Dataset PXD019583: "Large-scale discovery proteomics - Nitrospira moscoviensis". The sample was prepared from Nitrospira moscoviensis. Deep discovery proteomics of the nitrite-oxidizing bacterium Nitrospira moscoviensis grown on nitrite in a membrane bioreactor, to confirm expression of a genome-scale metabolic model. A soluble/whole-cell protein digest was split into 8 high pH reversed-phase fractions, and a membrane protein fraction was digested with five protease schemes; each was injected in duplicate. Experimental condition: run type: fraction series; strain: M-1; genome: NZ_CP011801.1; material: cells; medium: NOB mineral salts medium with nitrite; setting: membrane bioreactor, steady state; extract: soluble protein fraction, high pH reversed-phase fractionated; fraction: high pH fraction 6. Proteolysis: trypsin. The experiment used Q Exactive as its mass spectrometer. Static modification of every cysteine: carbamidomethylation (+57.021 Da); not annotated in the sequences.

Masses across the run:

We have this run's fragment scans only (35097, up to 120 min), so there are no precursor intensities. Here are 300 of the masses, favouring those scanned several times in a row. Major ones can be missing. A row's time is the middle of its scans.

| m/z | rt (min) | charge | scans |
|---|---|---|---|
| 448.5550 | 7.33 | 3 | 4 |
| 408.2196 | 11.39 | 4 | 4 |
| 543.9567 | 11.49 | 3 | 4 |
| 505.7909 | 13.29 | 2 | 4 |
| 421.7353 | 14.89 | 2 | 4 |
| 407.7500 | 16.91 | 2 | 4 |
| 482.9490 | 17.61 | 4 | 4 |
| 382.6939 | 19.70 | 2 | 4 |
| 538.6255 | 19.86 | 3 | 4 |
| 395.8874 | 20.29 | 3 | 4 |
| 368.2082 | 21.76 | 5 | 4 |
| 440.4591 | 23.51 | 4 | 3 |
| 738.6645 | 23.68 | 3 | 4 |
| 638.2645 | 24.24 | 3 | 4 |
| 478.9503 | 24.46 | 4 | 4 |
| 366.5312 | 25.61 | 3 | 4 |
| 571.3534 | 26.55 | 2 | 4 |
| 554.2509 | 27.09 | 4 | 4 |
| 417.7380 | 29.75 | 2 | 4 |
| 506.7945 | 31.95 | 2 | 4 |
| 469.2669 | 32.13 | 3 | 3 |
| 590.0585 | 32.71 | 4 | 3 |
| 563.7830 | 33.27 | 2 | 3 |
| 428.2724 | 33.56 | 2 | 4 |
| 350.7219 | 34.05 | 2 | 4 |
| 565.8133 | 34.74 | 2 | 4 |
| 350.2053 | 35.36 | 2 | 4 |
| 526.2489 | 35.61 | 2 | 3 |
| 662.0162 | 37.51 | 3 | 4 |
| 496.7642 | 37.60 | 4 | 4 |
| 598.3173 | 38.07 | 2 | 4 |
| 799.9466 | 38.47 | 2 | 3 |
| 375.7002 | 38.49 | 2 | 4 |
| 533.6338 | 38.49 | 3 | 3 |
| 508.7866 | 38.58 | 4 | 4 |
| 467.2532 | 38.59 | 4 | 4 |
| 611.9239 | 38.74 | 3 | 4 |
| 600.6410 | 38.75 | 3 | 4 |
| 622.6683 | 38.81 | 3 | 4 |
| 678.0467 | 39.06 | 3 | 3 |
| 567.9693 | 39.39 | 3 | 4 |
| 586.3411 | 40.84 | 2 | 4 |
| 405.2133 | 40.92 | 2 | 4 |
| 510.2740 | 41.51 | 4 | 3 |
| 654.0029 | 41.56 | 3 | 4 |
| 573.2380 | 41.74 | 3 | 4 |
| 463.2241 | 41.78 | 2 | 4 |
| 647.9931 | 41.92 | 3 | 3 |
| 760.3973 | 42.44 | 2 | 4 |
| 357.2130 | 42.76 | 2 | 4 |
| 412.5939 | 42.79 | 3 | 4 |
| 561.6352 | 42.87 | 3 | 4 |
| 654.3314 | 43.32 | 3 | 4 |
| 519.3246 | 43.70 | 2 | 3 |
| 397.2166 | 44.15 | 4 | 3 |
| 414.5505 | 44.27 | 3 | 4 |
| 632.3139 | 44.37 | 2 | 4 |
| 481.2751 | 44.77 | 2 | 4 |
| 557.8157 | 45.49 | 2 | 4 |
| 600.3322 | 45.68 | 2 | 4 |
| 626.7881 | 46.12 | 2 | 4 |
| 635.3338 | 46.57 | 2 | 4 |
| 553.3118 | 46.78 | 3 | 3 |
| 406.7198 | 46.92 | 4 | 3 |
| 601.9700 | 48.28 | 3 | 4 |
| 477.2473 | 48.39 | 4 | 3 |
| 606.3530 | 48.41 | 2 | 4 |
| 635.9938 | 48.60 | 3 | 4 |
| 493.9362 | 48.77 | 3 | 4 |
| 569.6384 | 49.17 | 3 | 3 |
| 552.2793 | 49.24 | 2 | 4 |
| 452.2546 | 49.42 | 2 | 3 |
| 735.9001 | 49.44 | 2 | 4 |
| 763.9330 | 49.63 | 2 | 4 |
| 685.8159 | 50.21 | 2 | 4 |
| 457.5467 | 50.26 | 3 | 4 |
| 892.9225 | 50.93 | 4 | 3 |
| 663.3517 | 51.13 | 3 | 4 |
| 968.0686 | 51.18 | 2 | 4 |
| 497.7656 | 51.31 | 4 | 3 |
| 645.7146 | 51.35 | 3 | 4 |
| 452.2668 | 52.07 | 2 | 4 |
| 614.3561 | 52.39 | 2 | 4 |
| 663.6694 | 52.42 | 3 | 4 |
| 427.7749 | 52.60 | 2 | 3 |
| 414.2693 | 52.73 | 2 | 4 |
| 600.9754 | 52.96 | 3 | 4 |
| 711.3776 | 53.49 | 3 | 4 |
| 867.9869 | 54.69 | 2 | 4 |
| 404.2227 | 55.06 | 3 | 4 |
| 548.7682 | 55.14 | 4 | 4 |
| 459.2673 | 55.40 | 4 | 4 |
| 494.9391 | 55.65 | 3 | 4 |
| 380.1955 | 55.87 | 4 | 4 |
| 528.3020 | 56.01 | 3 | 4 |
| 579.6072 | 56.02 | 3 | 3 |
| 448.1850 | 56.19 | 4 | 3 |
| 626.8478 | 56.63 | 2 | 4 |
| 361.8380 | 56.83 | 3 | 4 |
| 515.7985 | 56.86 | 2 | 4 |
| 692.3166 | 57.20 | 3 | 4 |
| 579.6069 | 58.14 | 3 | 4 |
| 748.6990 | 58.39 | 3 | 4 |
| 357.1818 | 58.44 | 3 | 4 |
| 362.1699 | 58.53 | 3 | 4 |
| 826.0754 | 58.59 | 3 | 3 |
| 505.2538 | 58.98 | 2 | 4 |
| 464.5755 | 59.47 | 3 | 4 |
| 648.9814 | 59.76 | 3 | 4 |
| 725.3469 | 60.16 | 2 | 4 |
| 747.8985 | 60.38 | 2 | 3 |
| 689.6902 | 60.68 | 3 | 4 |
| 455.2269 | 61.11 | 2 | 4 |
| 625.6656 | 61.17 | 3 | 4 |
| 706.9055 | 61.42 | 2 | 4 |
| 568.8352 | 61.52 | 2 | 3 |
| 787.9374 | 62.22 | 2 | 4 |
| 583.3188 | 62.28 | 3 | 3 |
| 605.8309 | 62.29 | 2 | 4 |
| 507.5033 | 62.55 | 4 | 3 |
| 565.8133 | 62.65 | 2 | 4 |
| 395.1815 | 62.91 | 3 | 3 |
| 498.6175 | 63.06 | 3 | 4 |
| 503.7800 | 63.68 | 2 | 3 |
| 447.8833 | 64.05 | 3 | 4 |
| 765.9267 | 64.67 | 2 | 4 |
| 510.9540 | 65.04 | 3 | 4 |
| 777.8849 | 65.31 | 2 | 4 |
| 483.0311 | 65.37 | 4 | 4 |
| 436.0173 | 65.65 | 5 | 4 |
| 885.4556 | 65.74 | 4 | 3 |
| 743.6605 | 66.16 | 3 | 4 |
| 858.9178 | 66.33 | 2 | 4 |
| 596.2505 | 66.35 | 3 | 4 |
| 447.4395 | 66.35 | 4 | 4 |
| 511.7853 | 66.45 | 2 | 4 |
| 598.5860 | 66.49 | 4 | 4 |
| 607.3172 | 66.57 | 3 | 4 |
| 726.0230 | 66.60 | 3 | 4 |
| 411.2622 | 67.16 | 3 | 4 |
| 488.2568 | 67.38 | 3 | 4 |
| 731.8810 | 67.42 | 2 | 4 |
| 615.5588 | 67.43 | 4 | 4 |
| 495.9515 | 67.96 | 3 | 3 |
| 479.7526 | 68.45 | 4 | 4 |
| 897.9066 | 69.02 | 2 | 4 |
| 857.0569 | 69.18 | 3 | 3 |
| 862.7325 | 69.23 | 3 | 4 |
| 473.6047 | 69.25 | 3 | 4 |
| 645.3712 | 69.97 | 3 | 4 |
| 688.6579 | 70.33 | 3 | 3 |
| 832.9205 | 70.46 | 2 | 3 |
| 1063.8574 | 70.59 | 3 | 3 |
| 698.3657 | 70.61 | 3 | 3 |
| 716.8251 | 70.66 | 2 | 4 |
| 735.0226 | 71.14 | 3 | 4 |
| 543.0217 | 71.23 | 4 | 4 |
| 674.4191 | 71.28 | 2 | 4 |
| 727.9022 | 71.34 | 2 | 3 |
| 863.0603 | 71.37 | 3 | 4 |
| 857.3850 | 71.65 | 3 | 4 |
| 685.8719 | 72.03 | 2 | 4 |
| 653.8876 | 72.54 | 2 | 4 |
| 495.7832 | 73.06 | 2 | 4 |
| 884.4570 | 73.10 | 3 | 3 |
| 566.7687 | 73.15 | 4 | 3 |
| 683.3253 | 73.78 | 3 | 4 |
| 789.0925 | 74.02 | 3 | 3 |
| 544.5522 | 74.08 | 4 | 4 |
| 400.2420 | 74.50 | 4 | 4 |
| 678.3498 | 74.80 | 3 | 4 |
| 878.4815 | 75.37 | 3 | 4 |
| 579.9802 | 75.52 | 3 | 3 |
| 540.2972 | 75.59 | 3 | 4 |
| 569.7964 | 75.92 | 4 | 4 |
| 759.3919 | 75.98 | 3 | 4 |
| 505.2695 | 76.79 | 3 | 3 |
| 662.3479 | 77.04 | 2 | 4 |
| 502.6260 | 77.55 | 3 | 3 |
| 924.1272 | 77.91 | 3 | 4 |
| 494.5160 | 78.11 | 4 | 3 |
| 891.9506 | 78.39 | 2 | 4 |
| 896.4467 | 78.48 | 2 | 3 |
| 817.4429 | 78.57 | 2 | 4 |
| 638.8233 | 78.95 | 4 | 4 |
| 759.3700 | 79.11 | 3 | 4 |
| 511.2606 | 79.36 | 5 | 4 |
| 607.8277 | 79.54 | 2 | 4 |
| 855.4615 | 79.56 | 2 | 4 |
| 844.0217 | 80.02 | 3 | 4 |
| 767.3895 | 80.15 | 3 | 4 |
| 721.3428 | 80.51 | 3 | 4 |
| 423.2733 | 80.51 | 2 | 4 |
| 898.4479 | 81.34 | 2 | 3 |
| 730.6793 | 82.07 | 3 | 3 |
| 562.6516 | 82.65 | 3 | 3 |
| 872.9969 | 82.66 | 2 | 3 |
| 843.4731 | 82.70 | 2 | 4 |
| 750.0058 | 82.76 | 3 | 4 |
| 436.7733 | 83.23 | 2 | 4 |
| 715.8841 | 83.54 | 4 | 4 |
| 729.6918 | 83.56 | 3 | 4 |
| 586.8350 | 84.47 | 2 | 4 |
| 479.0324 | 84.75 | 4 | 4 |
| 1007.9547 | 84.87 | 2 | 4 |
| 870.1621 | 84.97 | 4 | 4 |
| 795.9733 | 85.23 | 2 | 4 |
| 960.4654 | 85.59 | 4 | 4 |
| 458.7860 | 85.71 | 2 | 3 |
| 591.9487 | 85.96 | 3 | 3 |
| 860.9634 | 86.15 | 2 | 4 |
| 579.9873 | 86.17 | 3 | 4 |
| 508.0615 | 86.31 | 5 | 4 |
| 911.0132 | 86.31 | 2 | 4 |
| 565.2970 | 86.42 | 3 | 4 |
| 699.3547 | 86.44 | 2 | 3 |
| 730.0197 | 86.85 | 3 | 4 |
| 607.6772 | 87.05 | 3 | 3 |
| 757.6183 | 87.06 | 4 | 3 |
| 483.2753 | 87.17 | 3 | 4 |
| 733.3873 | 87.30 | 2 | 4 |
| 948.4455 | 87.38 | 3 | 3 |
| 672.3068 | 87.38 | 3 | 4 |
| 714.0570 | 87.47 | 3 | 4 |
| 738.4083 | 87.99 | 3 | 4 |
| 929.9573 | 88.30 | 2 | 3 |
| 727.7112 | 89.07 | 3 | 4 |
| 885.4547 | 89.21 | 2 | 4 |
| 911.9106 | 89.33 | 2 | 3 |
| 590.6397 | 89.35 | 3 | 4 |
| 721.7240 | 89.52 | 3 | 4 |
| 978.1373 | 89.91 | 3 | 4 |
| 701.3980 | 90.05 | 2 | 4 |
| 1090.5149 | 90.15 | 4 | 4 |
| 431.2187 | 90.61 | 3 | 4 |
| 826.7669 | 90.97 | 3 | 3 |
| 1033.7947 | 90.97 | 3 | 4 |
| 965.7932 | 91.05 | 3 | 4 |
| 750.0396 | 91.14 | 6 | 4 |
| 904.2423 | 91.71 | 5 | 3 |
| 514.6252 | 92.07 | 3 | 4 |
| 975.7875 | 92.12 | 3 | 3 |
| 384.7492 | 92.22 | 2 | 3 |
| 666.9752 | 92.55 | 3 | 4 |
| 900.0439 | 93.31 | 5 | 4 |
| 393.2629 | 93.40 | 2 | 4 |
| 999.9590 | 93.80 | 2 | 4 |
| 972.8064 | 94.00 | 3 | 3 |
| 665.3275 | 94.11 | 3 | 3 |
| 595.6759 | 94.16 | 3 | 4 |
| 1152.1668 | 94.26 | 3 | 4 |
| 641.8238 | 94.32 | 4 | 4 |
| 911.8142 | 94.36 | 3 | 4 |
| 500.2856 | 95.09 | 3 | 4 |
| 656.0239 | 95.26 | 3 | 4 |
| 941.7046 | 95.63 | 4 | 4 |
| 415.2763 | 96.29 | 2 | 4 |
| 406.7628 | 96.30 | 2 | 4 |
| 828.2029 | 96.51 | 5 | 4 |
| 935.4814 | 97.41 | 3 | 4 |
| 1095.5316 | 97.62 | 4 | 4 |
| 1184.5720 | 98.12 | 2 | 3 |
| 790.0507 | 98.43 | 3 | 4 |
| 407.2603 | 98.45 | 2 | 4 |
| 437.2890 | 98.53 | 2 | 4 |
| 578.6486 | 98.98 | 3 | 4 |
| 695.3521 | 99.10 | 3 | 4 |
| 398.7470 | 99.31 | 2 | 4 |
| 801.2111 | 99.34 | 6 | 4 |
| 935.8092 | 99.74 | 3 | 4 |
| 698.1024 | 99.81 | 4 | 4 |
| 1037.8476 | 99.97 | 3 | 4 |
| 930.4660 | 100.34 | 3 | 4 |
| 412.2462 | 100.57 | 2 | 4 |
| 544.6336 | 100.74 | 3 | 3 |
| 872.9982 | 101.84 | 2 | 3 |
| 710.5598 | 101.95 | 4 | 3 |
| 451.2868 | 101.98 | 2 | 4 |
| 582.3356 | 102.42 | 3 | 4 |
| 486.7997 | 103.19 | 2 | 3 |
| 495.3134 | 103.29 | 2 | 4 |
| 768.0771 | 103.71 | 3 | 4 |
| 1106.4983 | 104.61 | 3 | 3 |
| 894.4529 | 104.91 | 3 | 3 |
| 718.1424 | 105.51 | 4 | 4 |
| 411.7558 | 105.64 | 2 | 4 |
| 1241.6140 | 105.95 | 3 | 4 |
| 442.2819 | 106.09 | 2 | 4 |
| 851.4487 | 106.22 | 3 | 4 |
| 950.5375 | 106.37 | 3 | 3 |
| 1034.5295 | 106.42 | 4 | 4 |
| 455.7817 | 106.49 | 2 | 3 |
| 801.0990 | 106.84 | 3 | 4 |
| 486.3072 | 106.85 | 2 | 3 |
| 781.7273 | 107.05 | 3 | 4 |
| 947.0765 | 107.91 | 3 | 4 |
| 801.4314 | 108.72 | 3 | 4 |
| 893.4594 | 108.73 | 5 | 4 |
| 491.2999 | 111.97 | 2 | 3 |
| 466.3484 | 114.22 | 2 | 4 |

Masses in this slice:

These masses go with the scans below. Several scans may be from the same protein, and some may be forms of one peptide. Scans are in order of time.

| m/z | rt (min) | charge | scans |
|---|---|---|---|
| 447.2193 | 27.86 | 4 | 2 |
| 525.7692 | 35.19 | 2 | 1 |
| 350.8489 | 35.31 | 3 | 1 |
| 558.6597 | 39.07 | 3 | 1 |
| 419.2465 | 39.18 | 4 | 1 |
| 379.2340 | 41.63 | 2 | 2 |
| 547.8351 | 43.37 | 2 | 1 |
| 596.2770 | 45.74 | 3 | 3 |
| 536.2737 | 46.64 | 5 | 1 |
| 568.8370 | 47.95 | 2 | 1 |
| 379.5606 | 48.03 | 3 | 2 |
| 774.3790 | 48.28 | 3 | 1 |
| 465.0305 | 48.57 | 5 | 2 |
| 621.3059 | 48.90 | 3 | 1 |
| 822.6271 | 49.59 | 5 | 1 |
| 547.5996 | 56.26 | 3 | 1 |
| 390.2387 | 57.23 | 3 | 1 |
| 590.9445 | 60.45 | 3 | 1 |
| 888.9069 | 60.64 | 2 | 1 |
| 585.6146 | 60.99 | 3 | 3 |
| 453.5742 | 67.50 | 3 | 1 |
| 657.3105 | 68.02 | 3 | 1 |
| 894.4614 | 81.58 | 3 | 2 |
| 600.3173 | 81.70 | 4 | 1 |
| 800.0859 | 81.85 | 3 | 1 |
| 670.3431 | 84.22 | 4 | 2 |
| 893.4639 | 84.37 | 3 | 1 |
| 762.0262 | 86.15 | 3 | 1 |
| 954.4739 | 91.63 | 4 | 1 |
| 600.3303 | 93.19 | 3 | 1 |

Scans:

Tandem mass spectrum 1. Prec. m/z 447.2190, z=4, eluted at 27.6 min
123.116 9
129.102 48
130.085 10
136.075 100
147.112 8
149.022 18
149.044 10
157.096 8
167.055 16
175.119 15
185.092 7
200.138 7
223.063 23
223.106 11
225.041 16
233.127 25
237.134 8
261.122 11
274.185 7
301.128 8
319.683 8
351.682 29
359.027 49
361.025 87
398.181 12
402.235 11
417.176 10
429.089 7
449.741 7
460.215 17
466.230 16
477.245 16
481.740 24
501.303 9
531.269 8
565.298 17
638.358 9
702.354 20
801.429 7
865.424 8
Best hit: AKYNPSYPYHVTM(ox)AK [0.99]
Explained peaks:
129.102,y1-H2O+
130.085,y1-NH3+
136.075,immonium Y
147.112,y1+
200.138,b2+
319.683,y6-CH4SO++
351.682,y6++
398.181,internal PYH
402.235,y4-CH4SO+
449.741,y8-CH4SO++
460.215,b4-NH3+
466.230,y4+
477.245,b4+
481.740,y8++
501.303,y5-CH4SO+
565.298,y5+
638.358,y6-CH4SO+
702.354,y6+
865.424,y7+

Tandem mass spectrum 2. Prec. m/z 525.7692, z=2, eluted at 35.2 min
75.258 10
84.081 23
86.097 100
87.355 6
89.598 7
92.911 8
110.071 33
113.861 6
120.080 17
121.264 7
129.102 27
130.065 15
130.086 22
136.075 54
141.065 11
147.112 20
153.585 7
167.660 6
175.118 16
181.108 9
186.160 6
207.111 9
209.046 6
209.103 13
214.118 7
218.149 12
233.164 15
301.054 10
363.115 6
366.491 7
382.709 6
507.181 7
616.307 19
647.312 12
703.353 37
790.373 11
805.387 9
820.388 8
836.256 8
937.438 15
Best hit: IFDRDWAK [0.99]
Explained peaks:
84.081,immonium K-NH3
86.097,immonium L/I
120.080,immonium F
129.102,y1-H2O+
130.086,y1-NH3+
147.112,y1+
218.149,y2+
233.164,a2+
647.312,b5+
790.373,y6+
937.438,y7+

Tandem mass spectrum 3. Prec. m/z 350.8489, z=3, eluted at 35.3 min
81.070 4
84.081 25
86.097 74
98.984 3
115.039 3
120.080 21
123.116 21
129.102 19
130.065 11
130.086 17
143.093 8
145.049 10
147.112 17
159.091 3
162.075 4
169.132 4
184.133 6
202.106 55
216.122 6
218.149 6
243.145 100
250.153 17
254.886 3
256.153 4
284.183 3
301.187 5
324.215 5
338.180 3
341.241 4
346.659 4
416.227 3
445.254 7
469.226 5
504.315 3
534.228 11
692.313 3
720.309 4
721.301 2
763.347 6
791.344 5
Best hit: IFDRDWAK [0.95]
Explained peaks:
84.081,immonium K-NH3
86.097,immonium L/I
120.080,immonium F
129.102,y1-H2O+
130.086,y1-NH3+
147.112,y1+
159.091,immonium W
218.149,y2+
243.145,b2-H2O+
338.180,y5++
469.226,y7++
534.228,internal FDRD

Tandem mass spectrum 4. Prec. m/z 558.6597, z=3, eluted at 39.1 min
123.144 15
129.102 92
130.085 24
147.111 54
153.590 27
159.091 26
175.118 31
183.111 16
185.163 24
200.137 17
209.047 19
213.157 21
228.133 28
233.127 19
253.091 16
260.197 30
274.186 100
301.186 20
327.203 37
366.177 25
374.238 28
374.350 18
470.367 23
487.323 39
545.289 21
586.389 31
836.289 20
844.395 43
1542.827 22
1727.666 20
Best hit: LDHKPAAQNLVLNIK [0.90]
Explained peaks:
129.102,y1-H2O+
130.085,y1-NH3+
147.111,y1+
260.197,y2+
327.203,internal NLV
366.177,b3+
374.238,y3+
487.323,y4+
586.389,y5+

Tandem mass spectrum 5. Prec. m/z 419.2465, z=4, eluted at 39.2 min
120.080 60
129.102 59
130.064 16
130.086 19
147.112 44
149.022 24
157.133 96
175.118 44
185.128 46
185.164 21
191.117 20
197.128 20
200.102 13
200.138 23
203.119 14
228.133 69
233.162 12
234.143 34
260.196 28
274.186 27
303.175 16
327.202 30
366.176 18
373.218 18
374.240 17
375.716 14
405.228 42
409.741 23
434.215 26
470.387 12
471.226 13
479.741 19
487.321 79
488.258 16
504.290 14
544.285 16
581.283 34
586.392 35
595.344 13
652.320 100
Same neutral mass as scan 4, in a different charge state and at about the same time. Shared peaks include that scan's b3+, y1+, y2+, y3+, y4+ and y5+.
Best hit: LDHKPAAQNLVLNIK [0.99]
Explained peaks:
129.102,y1-H2O+
130.086,y1-NH3+
147.112,y1+
260.196,y2+
327.202,internal NLV
366.176,b3+
374.240,y3+
479.741,b9-NH3++
487.321,y4+
488.258,b9++
586.392,y5+

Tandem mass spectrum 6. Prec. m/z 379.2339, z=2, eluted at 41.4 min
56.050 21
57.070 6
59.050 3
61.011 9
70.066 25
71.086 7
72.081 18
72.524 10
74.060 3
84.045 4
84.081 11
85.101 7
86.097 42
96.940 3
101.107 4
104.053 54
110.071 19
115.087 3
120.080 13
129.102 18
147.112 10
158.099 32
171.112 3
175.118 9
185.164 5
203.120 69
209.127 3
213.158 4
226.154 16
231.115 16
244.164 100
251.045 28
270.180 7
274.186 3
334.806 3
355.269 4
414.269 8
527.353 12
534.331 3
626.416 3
Best hit: MVIGIPK [0.99]
Explained peaks:
70.066,immonium P
72.081,immonium V
84.081,immonium K-NH3
86.097,immonium L/I
101.107,immonium K
104.053,immonium M
129.102,y1-H2O+
147.112,y1+
171.112,internal IG
185.164,internal VI-CO
203.120,a2+
213.158,internal VI
226.154,y2-H2O+
231.115,b2+
244.164,y2+
270.180,internal VIG
414.269,y4+
527.353,y5+
626.416,y6+

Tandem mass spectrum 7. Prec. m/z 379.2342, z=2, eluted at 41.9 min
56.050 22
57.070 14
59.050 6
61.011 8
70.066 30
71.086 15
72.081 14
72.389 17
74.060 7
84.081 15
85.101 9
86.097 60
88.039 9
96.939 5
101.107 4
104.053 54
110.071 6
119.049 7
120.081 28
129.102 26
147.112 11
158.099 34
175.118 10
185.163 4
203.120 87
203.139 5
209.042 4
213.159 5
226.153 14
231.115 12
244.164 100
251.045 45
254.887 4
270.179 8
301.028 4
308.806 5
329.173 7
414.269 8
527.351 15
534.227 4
The same precursor as scan 6 and at about the same time. Recurring here: scan 6's b2+, y1+, y2+, y4+ and y5+.
Best hit: MVIGIPK [0.98]
Explained peaks:
70.066,immonium P
72.081,immonium V
84.081,immonium K-NH3
86.097,immonium L/I
101.107,immonium K
104.053,immonium M
129.102,y1-H2O+
147.112,y1+
185.163,internal VI-CO
203.120,a2+
213.159,internal VI
226.153,y2-H2O+
231.115,b2+
244.164,y2+
270.179,internal VIG
414.269,y4+
527.351,y5+

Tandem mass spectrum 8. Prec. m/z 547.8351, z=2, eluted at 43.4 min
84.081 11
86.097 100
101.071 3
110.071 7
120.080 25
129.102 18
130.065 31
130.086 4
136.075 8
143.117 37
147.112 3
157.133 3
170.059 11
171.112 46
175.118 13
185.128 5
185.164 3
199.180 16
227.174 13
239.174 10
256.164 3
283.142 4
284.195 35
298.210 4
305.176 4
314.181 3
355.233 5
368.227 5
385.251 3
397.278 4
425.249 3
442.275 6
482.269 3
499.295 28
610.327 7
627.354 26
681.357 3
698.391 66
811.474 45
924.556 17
Best hit: AVILAQGGPLR [0.99]
Explained peaks:
86.097,immonium L/I
101.071,immonium Q
143.117,a2+
157.133,internal LA-CO
171.112,b2+
175.118,y1+
185.128,internal LA
199.180,internal IL-CO
227.174,internal IL
284.195,b3+
298.210,internal ILA
314.181,y6++
368.227,y3-NH3+
385.251,y3+
397.278,b4+
425.249,y4-NH3+
442.275,y4+
482.269,y5-NH3+
499.295,y5+
610.327,y6-NH3+
627.354,y6+
698.391,y7+
811.474,y8+
924.556,y9+

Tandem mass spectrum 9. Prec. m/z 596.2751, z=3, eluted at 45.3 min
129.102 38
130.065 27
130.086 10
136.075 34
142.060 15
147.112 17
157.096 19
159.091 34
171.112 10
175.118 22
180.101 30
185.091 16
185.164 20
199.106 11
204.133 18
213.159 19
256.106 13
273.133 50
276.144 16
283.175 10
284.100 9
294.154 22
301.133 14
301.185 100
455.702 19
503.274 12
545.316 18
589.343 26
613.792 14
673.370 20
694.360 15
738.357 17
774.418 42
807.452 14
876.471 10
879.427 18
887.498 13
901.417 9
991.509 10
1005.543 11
Best hit: NWLM(ox)PM(ox)HQTDSLPGK [0.90]
Explained peaks:
129.102,y1-H2O+
130.086,y1-NH3+
147.112,y1+
159.091,immonium W
204.133,y2+
273.133,a2+
283.175,y3-H2O+
284.100,b2-NH3+
301.185,y3+
613.792,y11++
Likely interfering peptide: GVHLAMEYLTQQNKR, 3+, precursor 596.64. Ions: b2+ 157.096, y1+ 175.118, b3+ 294.154, y4+ 545.316, y5+ 673.370, b7+ 738.357, y6+ 774.418, y7+ 887.498, b8+ 901.417

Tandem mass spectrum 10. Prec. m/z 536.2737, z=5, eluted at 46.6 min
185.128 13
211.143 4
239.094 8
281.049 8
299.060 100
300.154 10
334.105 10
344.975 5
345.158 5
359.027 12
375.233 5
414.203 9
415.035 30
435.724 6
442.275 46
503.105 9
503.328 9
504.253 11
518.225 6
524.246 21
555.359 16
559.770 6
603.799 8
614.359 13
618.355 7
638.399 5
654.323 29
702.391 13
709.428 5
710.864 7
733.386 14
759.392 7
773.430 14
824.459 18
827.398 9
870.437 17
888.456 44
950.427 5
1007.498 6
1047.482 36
Best hit: PFVRPDDYGIPITAQHHDDKTVR [0.99]
Explained peaks:
375.233,y3+
414.203,b7++
435.724,y7++
503.328,y4+
504.253,y8++
524.246,b9++
559.770,y9-NH3++
603.799,y10++
618.355,y5+
654.323,y11++
710.864,y12++
733.386,y6+
759.392,y13++
827.398,b7+
870.437,y7+
1007.498,y8+
1047.482,b9+

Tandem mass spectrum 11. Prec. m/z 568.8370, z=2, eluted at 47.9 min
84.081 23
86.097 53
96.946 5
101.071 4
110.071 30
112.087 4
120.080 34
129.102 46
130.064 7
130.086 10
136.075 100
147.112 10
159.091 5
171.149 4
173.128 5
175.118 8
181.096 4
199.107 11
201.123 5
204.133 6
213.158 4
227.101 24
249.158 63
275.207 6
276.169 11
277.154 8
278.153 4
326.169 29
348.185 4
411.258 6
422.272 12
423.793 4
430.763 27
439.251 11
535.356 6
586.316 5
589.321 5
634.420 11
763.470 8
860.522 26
Best hit: YLPEVIFKK [0.99]
Explained peaks:
84.081,immonium K-NH3
86.097,immonium L/I
120.080,immonium F
129.102,y1-H2O+
130.086,y1-NH3+
136.075,immonium Y
147.112,y1+
199.107,internal PE-CO
213.158,internal VI
227.101,internal PE
249.158,a2+
275.207,y2+
276.169,internal FK
277.154,b2+
326.169,internal PEV
422.272,y3+
430.763,y7++
439.251,internal LPEV
535.356,y4+
586.316,internal PEVIF
634.420,y5+
763.470,y6+
860.522,y7+

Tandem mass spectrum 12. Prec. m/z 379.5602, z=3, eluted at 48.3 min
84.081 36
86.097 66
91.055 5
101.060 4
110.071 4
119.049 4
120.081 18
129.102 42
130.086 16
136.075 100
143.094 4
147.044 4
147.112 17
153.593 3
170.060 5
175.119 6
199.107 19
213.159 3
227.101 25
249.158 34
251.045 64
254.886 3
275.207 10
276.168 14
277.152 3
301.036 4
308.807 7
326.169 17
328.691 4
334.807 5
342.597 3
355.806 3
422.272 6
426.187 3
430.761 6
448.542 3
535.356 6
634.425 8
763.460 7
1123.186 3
Same neutral mass as scan 11, in a different charge state and at about the same time. Recurring here: scan 11's b2+, y1+, y2+, y3+, y4+, y5+, y6+ and y7++.
Best hit: YLPEVIFKK [0.99]
Explained peaks:
84.081,immonium K-NH3
86.097,immonium L/I
120.081,immonium F
129.102,y1-H2O+
130.086,y1-NH3+
136.075,immonium Y
147.112,y1+
199.107,internal PE-CO
213.159,internal VI
227.101,internal PE
249.158,a2+
275.207,y2+
276.168,internal FK
277.152,b2+
326.169,internal PEV
422.272,y3+
430.761,y7++
535.356,y4+
634.425,y5+
763.460,y6+

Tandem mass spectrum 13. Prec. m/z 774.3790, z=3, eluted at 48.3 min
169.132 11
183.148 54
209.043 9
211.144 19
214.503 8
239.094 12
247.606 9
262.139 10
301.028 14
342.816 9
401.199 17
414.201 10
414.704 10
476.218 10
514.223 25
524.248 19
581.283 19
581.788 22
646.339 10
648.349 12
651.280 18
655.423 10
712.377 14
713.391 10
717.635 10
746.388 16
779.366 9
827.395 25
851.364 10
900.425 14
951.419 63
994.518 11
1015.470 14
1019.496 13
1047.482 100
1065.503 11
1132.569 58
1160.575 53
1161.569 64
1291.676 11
Compared with scan 10, the neutral mass is about 356.22 Da lighter. Shared peaks include scan 10's b7+, b7++, b9+ and b9++. Shifted by that mass, divided by the ion's charge: scan 10's y5+ to 262.139 (y2+ here), y7+ to 514.223 (y4+ here), y8+ to 651.280 (y5+ here), y11++ to 476.218 (y8++ here), y13++ to 581.283 (y10++ here).
Best hit: PFVRPDDYGIPITAQHHDDK [0.90]
Explained peaks:
183.148,internal IP-CO
211.144,internal IP
262.139,y2+
414.201,b7++
414.704,b7++ iso1
476.218,y8++
514.223,y4+
524.248,b9++
581.283,y10++
581.788,y10++ iso1
651.280,y5+
712.377,b6+
827.395,b7+
951.419,y8+
1019.496,a9+
1047.482,b9+
1132.569,a10+
1160.575,b10+
1161.569,y10+

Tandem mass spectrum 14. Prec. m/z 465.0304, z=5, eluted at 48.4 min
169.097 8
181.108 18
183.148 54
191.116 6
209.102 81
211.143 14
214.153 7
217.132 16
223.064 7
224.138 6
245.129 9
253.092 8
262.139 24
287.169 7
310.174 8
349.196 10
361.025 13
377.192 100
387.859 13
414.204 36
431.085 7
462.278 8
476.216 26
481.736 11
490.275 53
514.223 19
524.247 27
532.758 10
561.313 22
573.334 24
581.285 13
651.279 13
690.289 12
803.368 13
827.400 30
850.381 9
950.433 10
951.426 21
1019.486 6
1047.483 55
The same neutral mass as scan 13, in a different charge state and at about the same time. The peaks in common include that scan's b9+, b9++, y2+, y4+, y5+, y8+, y8++ and y10++.
Best hit: PFVRPDDYGIPITAQHHDDK [0.99]
Explained peaks:
217.132,a2+
245.129,b2+
262.139,y2+
387.859,y10+++
414.204,b7++
476.216,y8++
514.223,y4+
524.247,b9++
532.758,y9++
581.285,y10++
651.279,y5+
827.400,b7+
850.381,y7+
951.426,y8+
1019.486,a9+
1047.483,b9+

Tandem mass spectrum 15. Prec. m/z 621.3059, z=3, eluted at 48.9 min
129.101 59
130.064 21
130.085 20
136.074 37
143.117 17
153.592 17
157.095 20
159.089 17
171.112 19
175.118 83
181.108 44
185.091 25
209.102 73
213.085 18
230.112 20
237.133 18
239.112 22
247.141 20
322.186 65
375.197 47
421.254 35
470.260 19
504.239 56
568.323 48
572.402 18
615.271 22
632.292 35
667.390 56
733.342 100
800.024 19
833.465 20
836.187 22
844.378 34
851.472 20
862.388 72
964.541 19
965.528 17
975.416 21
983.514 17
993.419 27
Best hit: IAHVFVTTMETQEAER [0.99]
Explained peaks:
175.118,y1+
181.108,internal AH-CO
209.102,internal AH
230.112,internal TQ
237.133,internal HV
247.141,internal VF
322.186,b3+
375.197,y3+
421.254,b4+
504.239,y4+
568.323,b5+
615.271,y5-NH3+
632.292,y5+
667.390,b6+
733.342,y6+
844.378,y7-H2O+
851.472,b8-H2O+
862.388,y7+
975.416,y8-H2O+
993.419,y8+

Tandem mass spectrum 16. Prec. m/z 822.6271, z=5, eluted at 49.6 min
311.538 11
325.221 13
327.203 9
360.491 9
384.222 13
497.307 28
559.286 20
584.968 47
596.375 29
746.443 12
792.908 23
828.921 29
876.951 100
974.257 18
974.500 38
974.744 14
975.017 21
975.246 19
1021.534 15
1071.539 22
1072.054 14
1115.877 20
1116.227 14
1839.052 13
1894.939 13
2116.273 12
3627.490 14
Best hit: unidentified

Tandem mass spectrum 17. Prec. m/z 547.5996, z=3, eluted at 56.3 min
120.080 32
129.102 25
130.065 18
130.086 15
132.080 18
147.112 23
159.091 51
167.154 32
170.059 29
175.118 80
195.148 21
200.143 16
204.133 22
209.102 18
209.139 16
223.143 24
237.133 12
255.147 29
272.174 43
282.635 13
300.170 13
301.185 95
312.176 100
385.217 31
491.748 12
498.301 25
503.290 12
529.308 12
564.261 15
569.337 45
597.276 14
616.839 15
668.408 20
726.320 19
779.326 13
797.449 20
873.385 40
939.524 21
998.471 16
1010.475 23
Compared with scan 9, the neutral mass is about 146.03 Da lighter. Shared peaks include that scan's y1+, y2+ and y3+.
Best hit: WLMPMHQTDSLPGK [0.90]
Explained peaks:
129.102,y1-H2O+
130.086,y1-NH3+
147.112,y1+
159.091,immonium W
204.133,y2+
272.174,a2+
300.170,b2+
301.185,y3+
491.748,y9++

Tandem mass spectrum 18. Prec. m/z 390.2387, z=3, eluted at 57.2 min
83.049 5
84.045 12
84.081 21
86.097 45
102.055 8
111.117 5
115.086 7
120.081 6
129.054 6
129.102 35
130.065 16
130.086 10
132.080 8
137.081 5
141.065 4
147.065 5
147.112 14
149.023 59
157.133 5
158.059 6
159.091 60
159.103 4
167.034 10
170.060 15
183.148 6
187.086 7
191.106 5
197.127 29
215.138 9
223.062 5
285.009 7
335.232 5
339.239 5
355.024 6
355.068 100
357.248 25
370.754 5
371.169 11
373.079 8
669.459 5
Best hit: ELWAALKPLK [0.90]
Explained peaks:
84.045,immonium E-H2O
84.081,immonium K-NH3
86.097,immonium L/I
102.055,a1+
129.102,y1-H2O+
130.086,y1-NH3+
147.112,y1+
159.091,immonium W
215.138,a2+
335.232,y6++
339.239,y3-H2O+
357.248,y3+
370.754,y7++
669.459,y6+

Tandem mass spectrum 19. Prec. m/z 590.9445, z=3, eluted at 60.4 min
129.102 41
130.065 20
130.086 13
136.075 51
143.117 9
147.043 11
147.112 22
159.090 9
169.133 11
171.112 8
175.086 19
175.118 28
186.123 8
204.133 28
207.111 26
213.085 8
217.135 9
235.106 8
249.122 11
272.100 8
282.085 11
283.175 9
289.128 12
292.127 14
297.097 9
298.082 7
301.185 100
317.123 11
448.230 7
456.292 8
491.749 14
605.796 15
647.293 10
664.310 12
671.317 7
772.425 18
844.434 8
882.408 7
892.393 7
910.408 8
Compared with scan 9, this peptide measures about 15.99 Da lighter. Shared peaks include that scan's y1+, y2+ and y3+. Shifted by that mass, divided by the ion's charge: that scan's y11++ to 605.796.
Best hit: NWLM(ox)PMHQTDSLPGK [0.70]; else NW(ox)LMPMHQTDSLPGK [0.20]
These differ only in where the modification sits.
Explained peaks (best match):
129.102,y1-H2O+
130.086,y1-NH3+
147.112,y1+
159.090,immonium W
186.123,y2-H2O+
204.133,y2+
283.175,y3-H2O+
301.185,y3+
491.749,y9++
605.796,y11++

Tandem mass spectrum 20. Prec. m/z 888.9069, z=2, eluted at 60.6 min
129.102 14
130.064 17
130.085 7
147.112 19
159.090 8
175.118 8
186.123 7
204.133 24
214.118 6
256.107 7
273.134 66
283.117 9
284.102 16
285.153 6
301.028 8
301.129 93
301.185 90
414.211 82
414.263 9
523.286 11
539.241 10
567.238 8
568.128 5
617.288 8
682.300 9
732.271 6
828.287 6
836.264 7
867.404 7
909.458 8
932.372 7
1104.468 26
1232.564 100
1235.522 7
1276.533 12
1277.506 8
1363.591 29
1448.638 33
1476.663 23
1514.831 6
Against scan 9, this peptide measures about 10.00 Da lighter. Shared peaks include scan 9's y1+, y2+ and y3+.
Best hit: NWLMPMHQTDSLPGK, carrying a sodium ion in place of a proton (+21.982 Da) at an undetermined site [0.90]
Explained peaks:
129.102,y1-H2O+
130.085,y1-NH3+
147.112,y1+
159.090,immonium W
186.123,y2-H2O+
204.133,y2+
273.134,a2+
283.117,b2-H2O+
284.102,b2-NH3+
301.129,b2+
301.185,y3+
414.211,b3+
414.263,y4+
682.300,y12++
732.271,internal PMHQTD(na)
867.404,y8+
1232.564,y11+
1276.533,b10+
1363.591,y12+
1448.638,a12+
1476.663,b12+

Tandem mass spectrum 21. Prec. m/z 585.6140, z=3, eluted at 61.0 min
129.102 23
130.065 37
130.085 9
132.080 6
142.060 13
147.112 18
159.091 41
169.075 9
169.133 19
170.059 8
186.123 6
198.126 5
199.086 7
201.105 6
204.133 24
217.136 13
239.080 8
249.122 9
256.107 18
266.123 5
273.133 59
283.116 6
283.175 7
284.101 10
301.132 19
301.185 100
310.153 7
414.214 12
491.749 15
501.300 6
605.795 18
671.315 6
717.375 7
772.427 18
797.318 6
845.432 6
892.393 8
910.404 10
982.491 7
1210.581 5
Relative to scan 20, this peptide measures about 21.98 Da lighter. Recurring here: that scan's b2+, b3+, y1+, y2+ and y3+. Shifted by that mass, divided by the ion's charge: that scan's y8+ to 845.432, y11+ to 1210.581, y12++ to 671.315.
Best hit: NWLMPMHQTDSLPGK [0.99]
Explained peaks:
129.102,y1-H2O+
130.085,y1-NH3+
147.112,y1+
159.091,immonium W
186.123,y2-H2O+
204.133,y2+
266.123,internal HQ
273.133,a2+
283.116,b2-H2O+
283.175,y3-H2O+
284.101,b2-NH3+
301.132,b2+
301.185,y3+
414.214,b3+
491.749,y9++
501.300,y5+
605.795,y11++
671.315,y12++
717.375,y7+
845.432,y8+
892.393,b7-H2O+
910.404,b7+
982.491,y9+
1210.581,y11+

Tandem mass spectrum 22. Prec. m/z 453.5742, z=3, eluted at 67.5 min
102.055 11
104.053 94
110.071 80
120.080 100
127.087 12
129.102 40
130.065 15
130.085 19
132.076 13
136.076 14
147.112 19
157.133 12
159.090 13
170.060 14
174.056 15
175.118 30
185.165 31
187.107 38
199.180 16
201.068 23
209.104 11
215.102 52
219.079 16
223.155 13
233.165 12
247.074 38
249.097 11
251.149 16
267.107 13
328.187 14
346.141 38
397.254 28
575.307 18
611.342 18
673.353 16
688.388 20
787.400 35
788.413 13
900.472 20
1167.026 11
Best hit: MDVIINFEHLK [0.99]
Explained peaks:
102.055,immonium E
104.053,immonium M
110.071,immonium H
120.080,immonium F
129.102,y1-H2O+
130.085,y1-NH3+
147.112,y1+
187.107,internal DV-CO
215.102,internal DV
219.079,a2+
223.155,internal HL-CO
247.074,b2+
249.097,internal EH-H2O
251.149,internal HL
267.107,internal EH
328.187,internal DVI
346.141,b3+
397.254,y3+
787.400,y6+

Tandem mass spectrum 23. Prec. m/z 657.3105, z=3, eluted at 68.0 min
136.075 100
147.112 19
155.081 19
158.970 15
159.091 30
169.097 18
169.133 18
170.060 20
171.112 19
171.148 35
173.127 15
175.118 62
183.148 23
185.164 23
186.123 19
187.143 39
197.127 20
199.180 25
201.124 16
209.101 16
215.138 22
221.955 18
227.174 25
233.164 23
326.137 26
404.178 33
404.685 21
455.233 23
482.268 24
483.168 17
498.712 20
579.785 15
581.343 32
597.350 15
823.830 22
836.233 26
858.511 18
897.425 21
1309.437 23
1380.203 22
Best hit: no reliable match

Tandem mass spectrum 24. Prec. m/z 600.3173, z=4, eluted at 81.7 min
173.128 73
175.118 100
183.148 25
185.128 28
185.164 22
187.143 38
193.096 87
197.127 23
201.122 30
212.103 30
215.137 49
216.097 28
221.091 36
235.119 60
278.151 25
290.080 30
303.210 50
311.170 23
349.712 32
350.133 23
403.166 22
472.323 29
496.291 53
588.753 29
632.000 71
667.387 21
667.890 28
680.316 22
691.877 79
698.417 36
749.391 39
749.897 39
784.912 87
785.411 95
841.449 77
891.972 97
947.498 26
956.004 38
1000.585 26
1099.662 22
Best hit: ASQSLQTLADYLDRHPEALIR at M+1 [0.99]
Explained peaks:
175.118,y1+
349.712,y6++
350.133,internal ADY
472.323,y4+
496.291,y8++
691.877,y11++
698.417,y6+
749.391,y12++
749.897,y12++ iso1
784.912,y13++
785.411,y13++ iso1
841.449,y14++
891.972,y15++
947.498,y16-NH3++
956.004,y16++

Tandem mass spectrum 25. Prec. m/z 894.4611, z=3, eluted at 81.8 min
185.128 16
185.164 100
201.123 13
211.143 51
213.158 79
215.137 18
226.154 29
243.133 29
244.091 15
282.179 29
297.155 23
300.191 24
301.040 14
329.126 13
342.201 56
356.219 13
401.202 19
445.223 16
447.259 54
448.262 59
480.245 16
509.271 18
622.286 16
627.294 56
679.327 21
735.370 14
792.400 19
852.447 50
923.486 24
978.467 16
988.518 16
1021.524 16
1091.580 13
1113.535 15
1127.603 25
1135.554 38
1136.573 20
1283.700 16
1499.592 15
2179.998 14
Best hit: VLELLDQLHGGIEQPDAPKPEGPVE at M+1 [0.90]
Explained peaks:
185.164,a2+
213.158,b2+
342.201,b3+
356.219,internal LEL
401.202,y4+
480.245,internal PEGPV
509.271,internal PDAPK
627.294,y6+
852.447,y8+
923.486,y9+
1113.535,y21++
1135.554,y11+

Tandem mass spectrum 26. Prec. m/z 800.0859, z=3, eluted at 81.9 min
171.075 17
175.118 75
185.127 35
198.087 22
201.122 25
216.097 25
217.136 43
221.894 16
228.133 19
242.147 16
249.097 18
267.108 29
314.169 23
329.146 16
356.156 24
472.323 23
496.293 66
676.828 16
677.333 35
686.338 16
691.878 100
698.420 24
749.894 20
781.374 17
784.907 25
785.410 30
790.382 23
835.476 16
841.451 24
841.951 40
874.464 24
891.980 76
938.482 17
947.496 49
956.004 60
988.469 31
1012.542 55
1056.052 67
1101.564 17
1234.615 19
Best hit: ASQSLQTLADYLDRHPEALIR at M+1 [0.99]
Explained peaks:
175.118,y1+
185.127,internal LA
198.087,internal SQ-H2O
201.122,internal SL
216.097,internal SQ
242.147,internal LQ
314.169,internal EAL
356.156,b4-H2O+
472.323,y4+
496.293,y8++
691.878,y11++
698.420,y6+
784.907,y13++
785.410,y13++ iso1
835.476,y7+
841.451,y14++
841.951,y14++ iso1
891.980,y15++
947.496,y16-NH3++
956.004,y16++
1012.542,y17++
1056.052,y18++

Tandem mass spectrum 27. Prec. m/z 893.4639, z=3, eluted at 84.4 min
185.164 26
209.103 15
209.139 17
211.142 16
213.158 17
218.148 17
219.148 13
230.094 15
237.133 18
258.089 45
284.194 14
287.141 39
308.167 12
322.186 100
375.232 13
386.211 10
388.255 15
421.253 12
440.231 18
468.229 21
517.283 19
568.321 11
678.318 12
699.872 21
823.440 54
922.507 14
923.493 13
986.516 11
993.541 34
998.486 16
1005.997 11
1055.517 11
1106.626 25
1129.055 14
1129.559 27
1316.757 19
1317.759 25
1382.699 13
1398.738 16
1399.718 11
Best hit: IAHVFVTTMETQEAEREVFAGLAK at M+1 [0.90]
Explained peaks:
218.148,y2+
308.167,internal AHV
322.186,b3+
388.255,y4+
421.253,b4+
568.321,b5+
1005.997,y18++
1055.517,y19++
1129.055,y20++
1129.559,b10+

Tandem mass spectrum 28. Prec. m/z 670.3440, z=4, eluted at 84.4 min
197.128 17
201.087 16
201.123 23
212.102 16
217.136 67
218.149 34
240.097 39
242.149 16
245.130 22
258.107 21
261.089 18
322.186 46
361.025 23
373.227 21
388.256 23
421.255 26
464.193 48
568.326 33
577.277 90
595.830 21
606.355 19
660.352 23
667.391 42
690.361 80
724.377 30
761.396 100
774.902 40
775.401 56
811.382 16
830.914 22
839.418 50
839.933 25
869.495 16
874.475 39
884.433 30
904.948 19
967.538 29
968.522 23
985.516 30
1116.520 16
Best hit: IAHVFVTTMETQEAEREVFAGLAK at M+1 [0.99]
Explained peaks:
201.123,y2-NH3+
218.149,y2+
242.149,internal AGL
322.186,b3+
388.256,y4+
421.255,b4+
568.326,b5+
595.830,y11++
606.355,y6+
660.352,y12++
667.391,b6+
724.377,y13++
774.902,y14++
775.401,y14++ iso1
830.914,y15-NH3++
839.418,y15++
869.495,b8+
904.948,y16++

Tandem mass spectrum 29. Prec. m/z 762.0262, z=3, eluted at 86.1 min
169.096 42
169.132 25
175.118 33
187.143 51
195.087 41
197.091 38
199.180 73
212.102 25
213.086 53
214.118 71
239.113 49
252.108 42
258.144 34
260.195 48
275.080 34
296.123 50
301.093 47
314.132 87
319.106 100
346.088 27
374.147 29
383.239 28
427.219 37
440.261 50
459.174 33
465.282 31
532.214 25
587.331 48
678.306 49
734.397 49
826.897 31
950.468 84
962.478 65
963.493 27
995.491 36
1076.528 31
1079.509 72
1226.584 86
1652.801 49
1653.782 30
Best hit: VNCSAVPDTLFESEFFGHVK at M+1 [0.99]
Explained peaks:
197.091,b2-NH3+
214.118,b2+
258.144,internal SAV
296.123,internal PDT-H2O
301.093,internal CSA-H2O
314.132,internal PDT
319.106,internal CSA
374.147,b3+
383.239,y3+
427.219,internal PDTL
440.261,y4+
532.214,b5+
587.331,y5+
734.397,y6+
826.897,y14++
950.468,y8+
1079.509,y9+
1226.584,y10+
1652.801,y14+

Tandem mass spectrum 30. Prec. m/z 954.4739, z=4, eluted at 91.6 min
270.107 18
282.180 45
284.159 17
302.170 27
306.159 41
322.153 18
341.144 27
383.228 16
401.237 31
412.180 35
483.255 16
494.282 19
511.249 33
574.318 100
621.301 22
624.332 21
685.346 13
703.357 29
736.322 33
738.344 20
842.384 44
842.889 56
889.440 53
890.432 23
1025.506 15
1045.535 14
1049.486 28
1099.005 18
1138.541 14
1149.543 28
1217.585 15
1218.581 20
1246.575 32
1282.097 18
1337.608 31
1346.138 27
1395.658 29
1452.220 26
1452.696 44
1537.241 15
Best hit: VSLTPDGAAVLVQAGHTVWVEPSAGVGSGFADEDYRR at M+1 [0.90]
Explained peaks:
270.107,internal PDG
282.180,b3-H2O+
284.159,internal SLT-H2O
302.170,internal SLT
341.144,internal PDGA
383.228,b4-H2O+
401.237,b4+
412.180,internal PDGAA
494.282,y3+
511.249,internal PDGAAV
738.344,y5+
842.384,y16++
842.889,y16++ iso1
1049.486,y19++
1099.005,y20++
1138.541,y33+++
1149.543,y21++
1246.575,y23++
1282.097,y24++
1337.608,y25-NH3++
1346.138,y25++
1395.658,y26++
1452.220,y27++
1537.241,y29++

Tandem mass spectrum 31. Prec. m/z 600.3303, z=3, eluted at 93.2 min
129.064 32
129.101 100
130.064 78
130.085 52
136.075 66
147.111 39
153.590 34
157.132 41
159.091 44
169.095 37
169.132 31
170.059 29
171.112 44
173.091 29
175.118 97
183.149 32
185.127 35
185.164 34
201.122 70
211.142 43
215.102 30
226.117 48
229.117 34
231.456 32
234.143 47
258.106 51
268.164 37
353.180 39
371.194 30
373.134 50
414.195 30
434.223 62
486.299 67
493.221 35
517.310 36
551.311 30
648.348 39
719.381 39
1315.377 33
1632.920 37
Best hit: VDEQLLPTALATIAESK [0.90]
Explained peaks:
129.101,y1-H2O+
130.085,y1-NH3+
147.111,y1+
173.091,y3-H2O++
215.102,b2+
234.143,y2+
373.134,internal DEQ
434.223,y4+
551.311,y11++
648.348,y6+
719.381,y7+

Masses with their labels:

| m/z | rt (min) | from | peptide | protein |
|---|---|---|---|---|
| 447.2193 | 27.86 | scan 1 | AKYNPSYPYHVTM(ox)AK | Putative Nitrite oxidoreductase, alpha subunit (A0A0K2GJY5) |
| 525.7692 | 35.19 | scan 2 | IFDRDWAK | Radical SAM (Modular protein) (A0A0K2G7C9) |
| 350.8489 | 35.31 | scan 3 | IFDRDWAK | Radical SAM (Modular protein) (A0A0K2G7C9) |
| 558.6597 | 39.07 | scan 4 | LDHKPAAQNLVLNIK | Radical SAM (Modular protein) (A0A0K2G7C9) |
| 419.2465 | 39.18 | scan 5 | LDHKPAAQNLVLNIK | Radical SAM (Modular protein) (A0A0K2G7C9) |
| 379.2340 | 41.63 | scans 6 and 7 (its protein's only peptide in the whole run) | MVIGIPK | ald (rests on one peptide) |
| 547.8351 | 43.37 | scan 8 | AVILAQGGPLR | Transcriptional regulator, NifA subfamily, Fis Family (A0A0K2GHW8) |
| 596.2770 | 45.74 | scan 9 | NWLM(ox)PM(ox)HQTDSLPGK | Putative Nitrite oxidoreductase, alpha subunit (A0A0K2GJY5) |
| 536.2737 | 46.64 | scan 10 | PFVRPDDYGIPITAQHHDDKTVR | Putative Nitrite oxidoreductase, alpha subunit (A0A0K2GJY5) |
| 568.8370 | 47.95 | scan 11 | YLPEVIFKK | rbfA |
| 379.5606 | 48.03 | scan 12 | YLPEVIFKK | rbfA |
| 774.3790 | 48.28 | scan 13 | PFVRPDDYGIPITAQHHDDK | Putative Nitrite oxidoreductase, alpha subunit (A0A0K2GJY5) |
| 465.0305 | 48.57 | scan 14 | PFVRPDDYGIPITAQHHDDK | Putative Nitrite oxidoreductase, alpha subunit (A0A0K2GJY5) |
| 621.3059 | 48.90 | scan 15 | IAHVFVTTMETQEAER | rbfA |
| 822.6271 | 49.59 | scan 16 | unassigned | - |
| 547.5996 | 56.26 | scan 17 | WLMPMHQTDSLPGK | Putative Nitrite oxidoreductase, alpha subunit (A0A0K2GJY5) |
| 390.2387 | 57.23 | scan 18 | ELWAALKPLK | Radical SAM (Modular protein) (A0A0K2G7C9) |
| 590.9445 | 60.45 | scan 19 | NWLM(ox)PMHQTDSLPGK (site uncertain) | Putative Nitrite oxidoreductase, alpha subunit (A0A0K2GJY5) |
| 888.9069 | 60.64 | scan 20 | NWLMPMHQTDSLPGK + a sodium ion in place of a proton (+21.982 Da) (site open) | Putative Nitrite oxidoreductase, alpha subunit (A0A0K2GJY5) |
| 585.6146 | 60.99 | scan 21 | NWLMPMHQTDSLPGK | Putative Nitrite oxidoreductase, alpha subunit (A0A0K2GJY5) |
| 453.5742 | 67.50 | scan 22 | MDVIINFEHLK | Radical SAM (Modular protein) (A0A0K2G7C9) |
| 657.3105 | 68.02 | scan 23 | unassigned | - |
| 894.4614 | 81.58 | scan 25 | VLELLDQLHGGIEQPDAPKPEGPVE at M+1 | rbfA |
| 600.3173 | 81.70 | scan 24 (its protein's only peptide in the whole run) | ASQSLQTLADYLDRHPEALIR at M+1 | PqiB family protein (A0A0K2GJE9) (rests on one peptide) |
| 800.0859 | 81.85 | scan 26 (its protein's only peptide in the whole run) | ASQSLQTLADYLDRHPEALIR at M+1 | PqiB family protein (A0A0K2GJE9) (rests on one peptide) |
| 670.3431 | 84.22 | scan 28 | IAHVFVTTMETQEAEREVFAGLAK at M+1 | rbfA |
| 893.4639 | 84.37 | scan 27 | IAHVFVTTMETQEAEREVFAGLAK at M+1 | rbfA |
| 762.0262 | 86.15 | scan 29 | VNCSAVPDTLFESEFFGHVK at M+1 | Transcriptional regulator, NifA subfamily, Fis Family (A0A0K2GHW8) |
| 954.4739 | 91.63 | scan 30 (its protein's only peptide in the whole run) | VSLTPDGAAVLVQAGHTVWVEPSAGVGSGFADEDYRR at M+1 | ald (rests on one peptide) |
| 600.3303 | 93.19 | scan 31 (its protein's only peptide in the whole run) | VDEQLLPTALATIAESK | PqiB family protein (A0A0K2GJE9) (rests on one peptide) |

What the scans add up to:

- Scans 1, 9, 10, 13, 14, 17, 19, 20 and 21: 5 peptides of Putative Nitrite oxidoreductase, alpha subunit (NITMOv2_4538, A0A0K2GJY5). These scans cover residues 862-884, 1001-1015 and 1059-1073 of its 1145 residues.
- Scans 2, 3, 4, 5, 18 and 22: 4 peptides of Radical SAM (Modular protein) (NITMOv2_0404, A0A0K2G7C9). These scans cover residues 277-286, 408-415, 518-532 and 571-581 of its 637 residues.
- Scans 6, 7 and 30: 2 peptides of Alanine dehydrogenase (ald, A0A0K2G9F4). These scans cover residues 1-7 and 16-52 of its 367 residues.
- Scans 8 and 29: 2 peptides of Transcriptional regulator, NifA subfamily, Fis Family (NITMOv2_4144, A0A0K2GHW8). These scans cover residues 268-287 and 440-450 of its 531 residues.
- Scans 11, 12, 15, 25, 27 and 28: 4 peptides of Ribosome-binding factor A (rbfA, A0A0K2GIT8). These scans cover residues 63-86, 103-111 and 121-145 of its 145 residues.
- Scans 24, 26 and 31: 2 peptides of PqiB family protein (NITMOv2_4701, A0A0K2GJE9). These scans cover residues 475-491 and 521-541 of its 548 residues.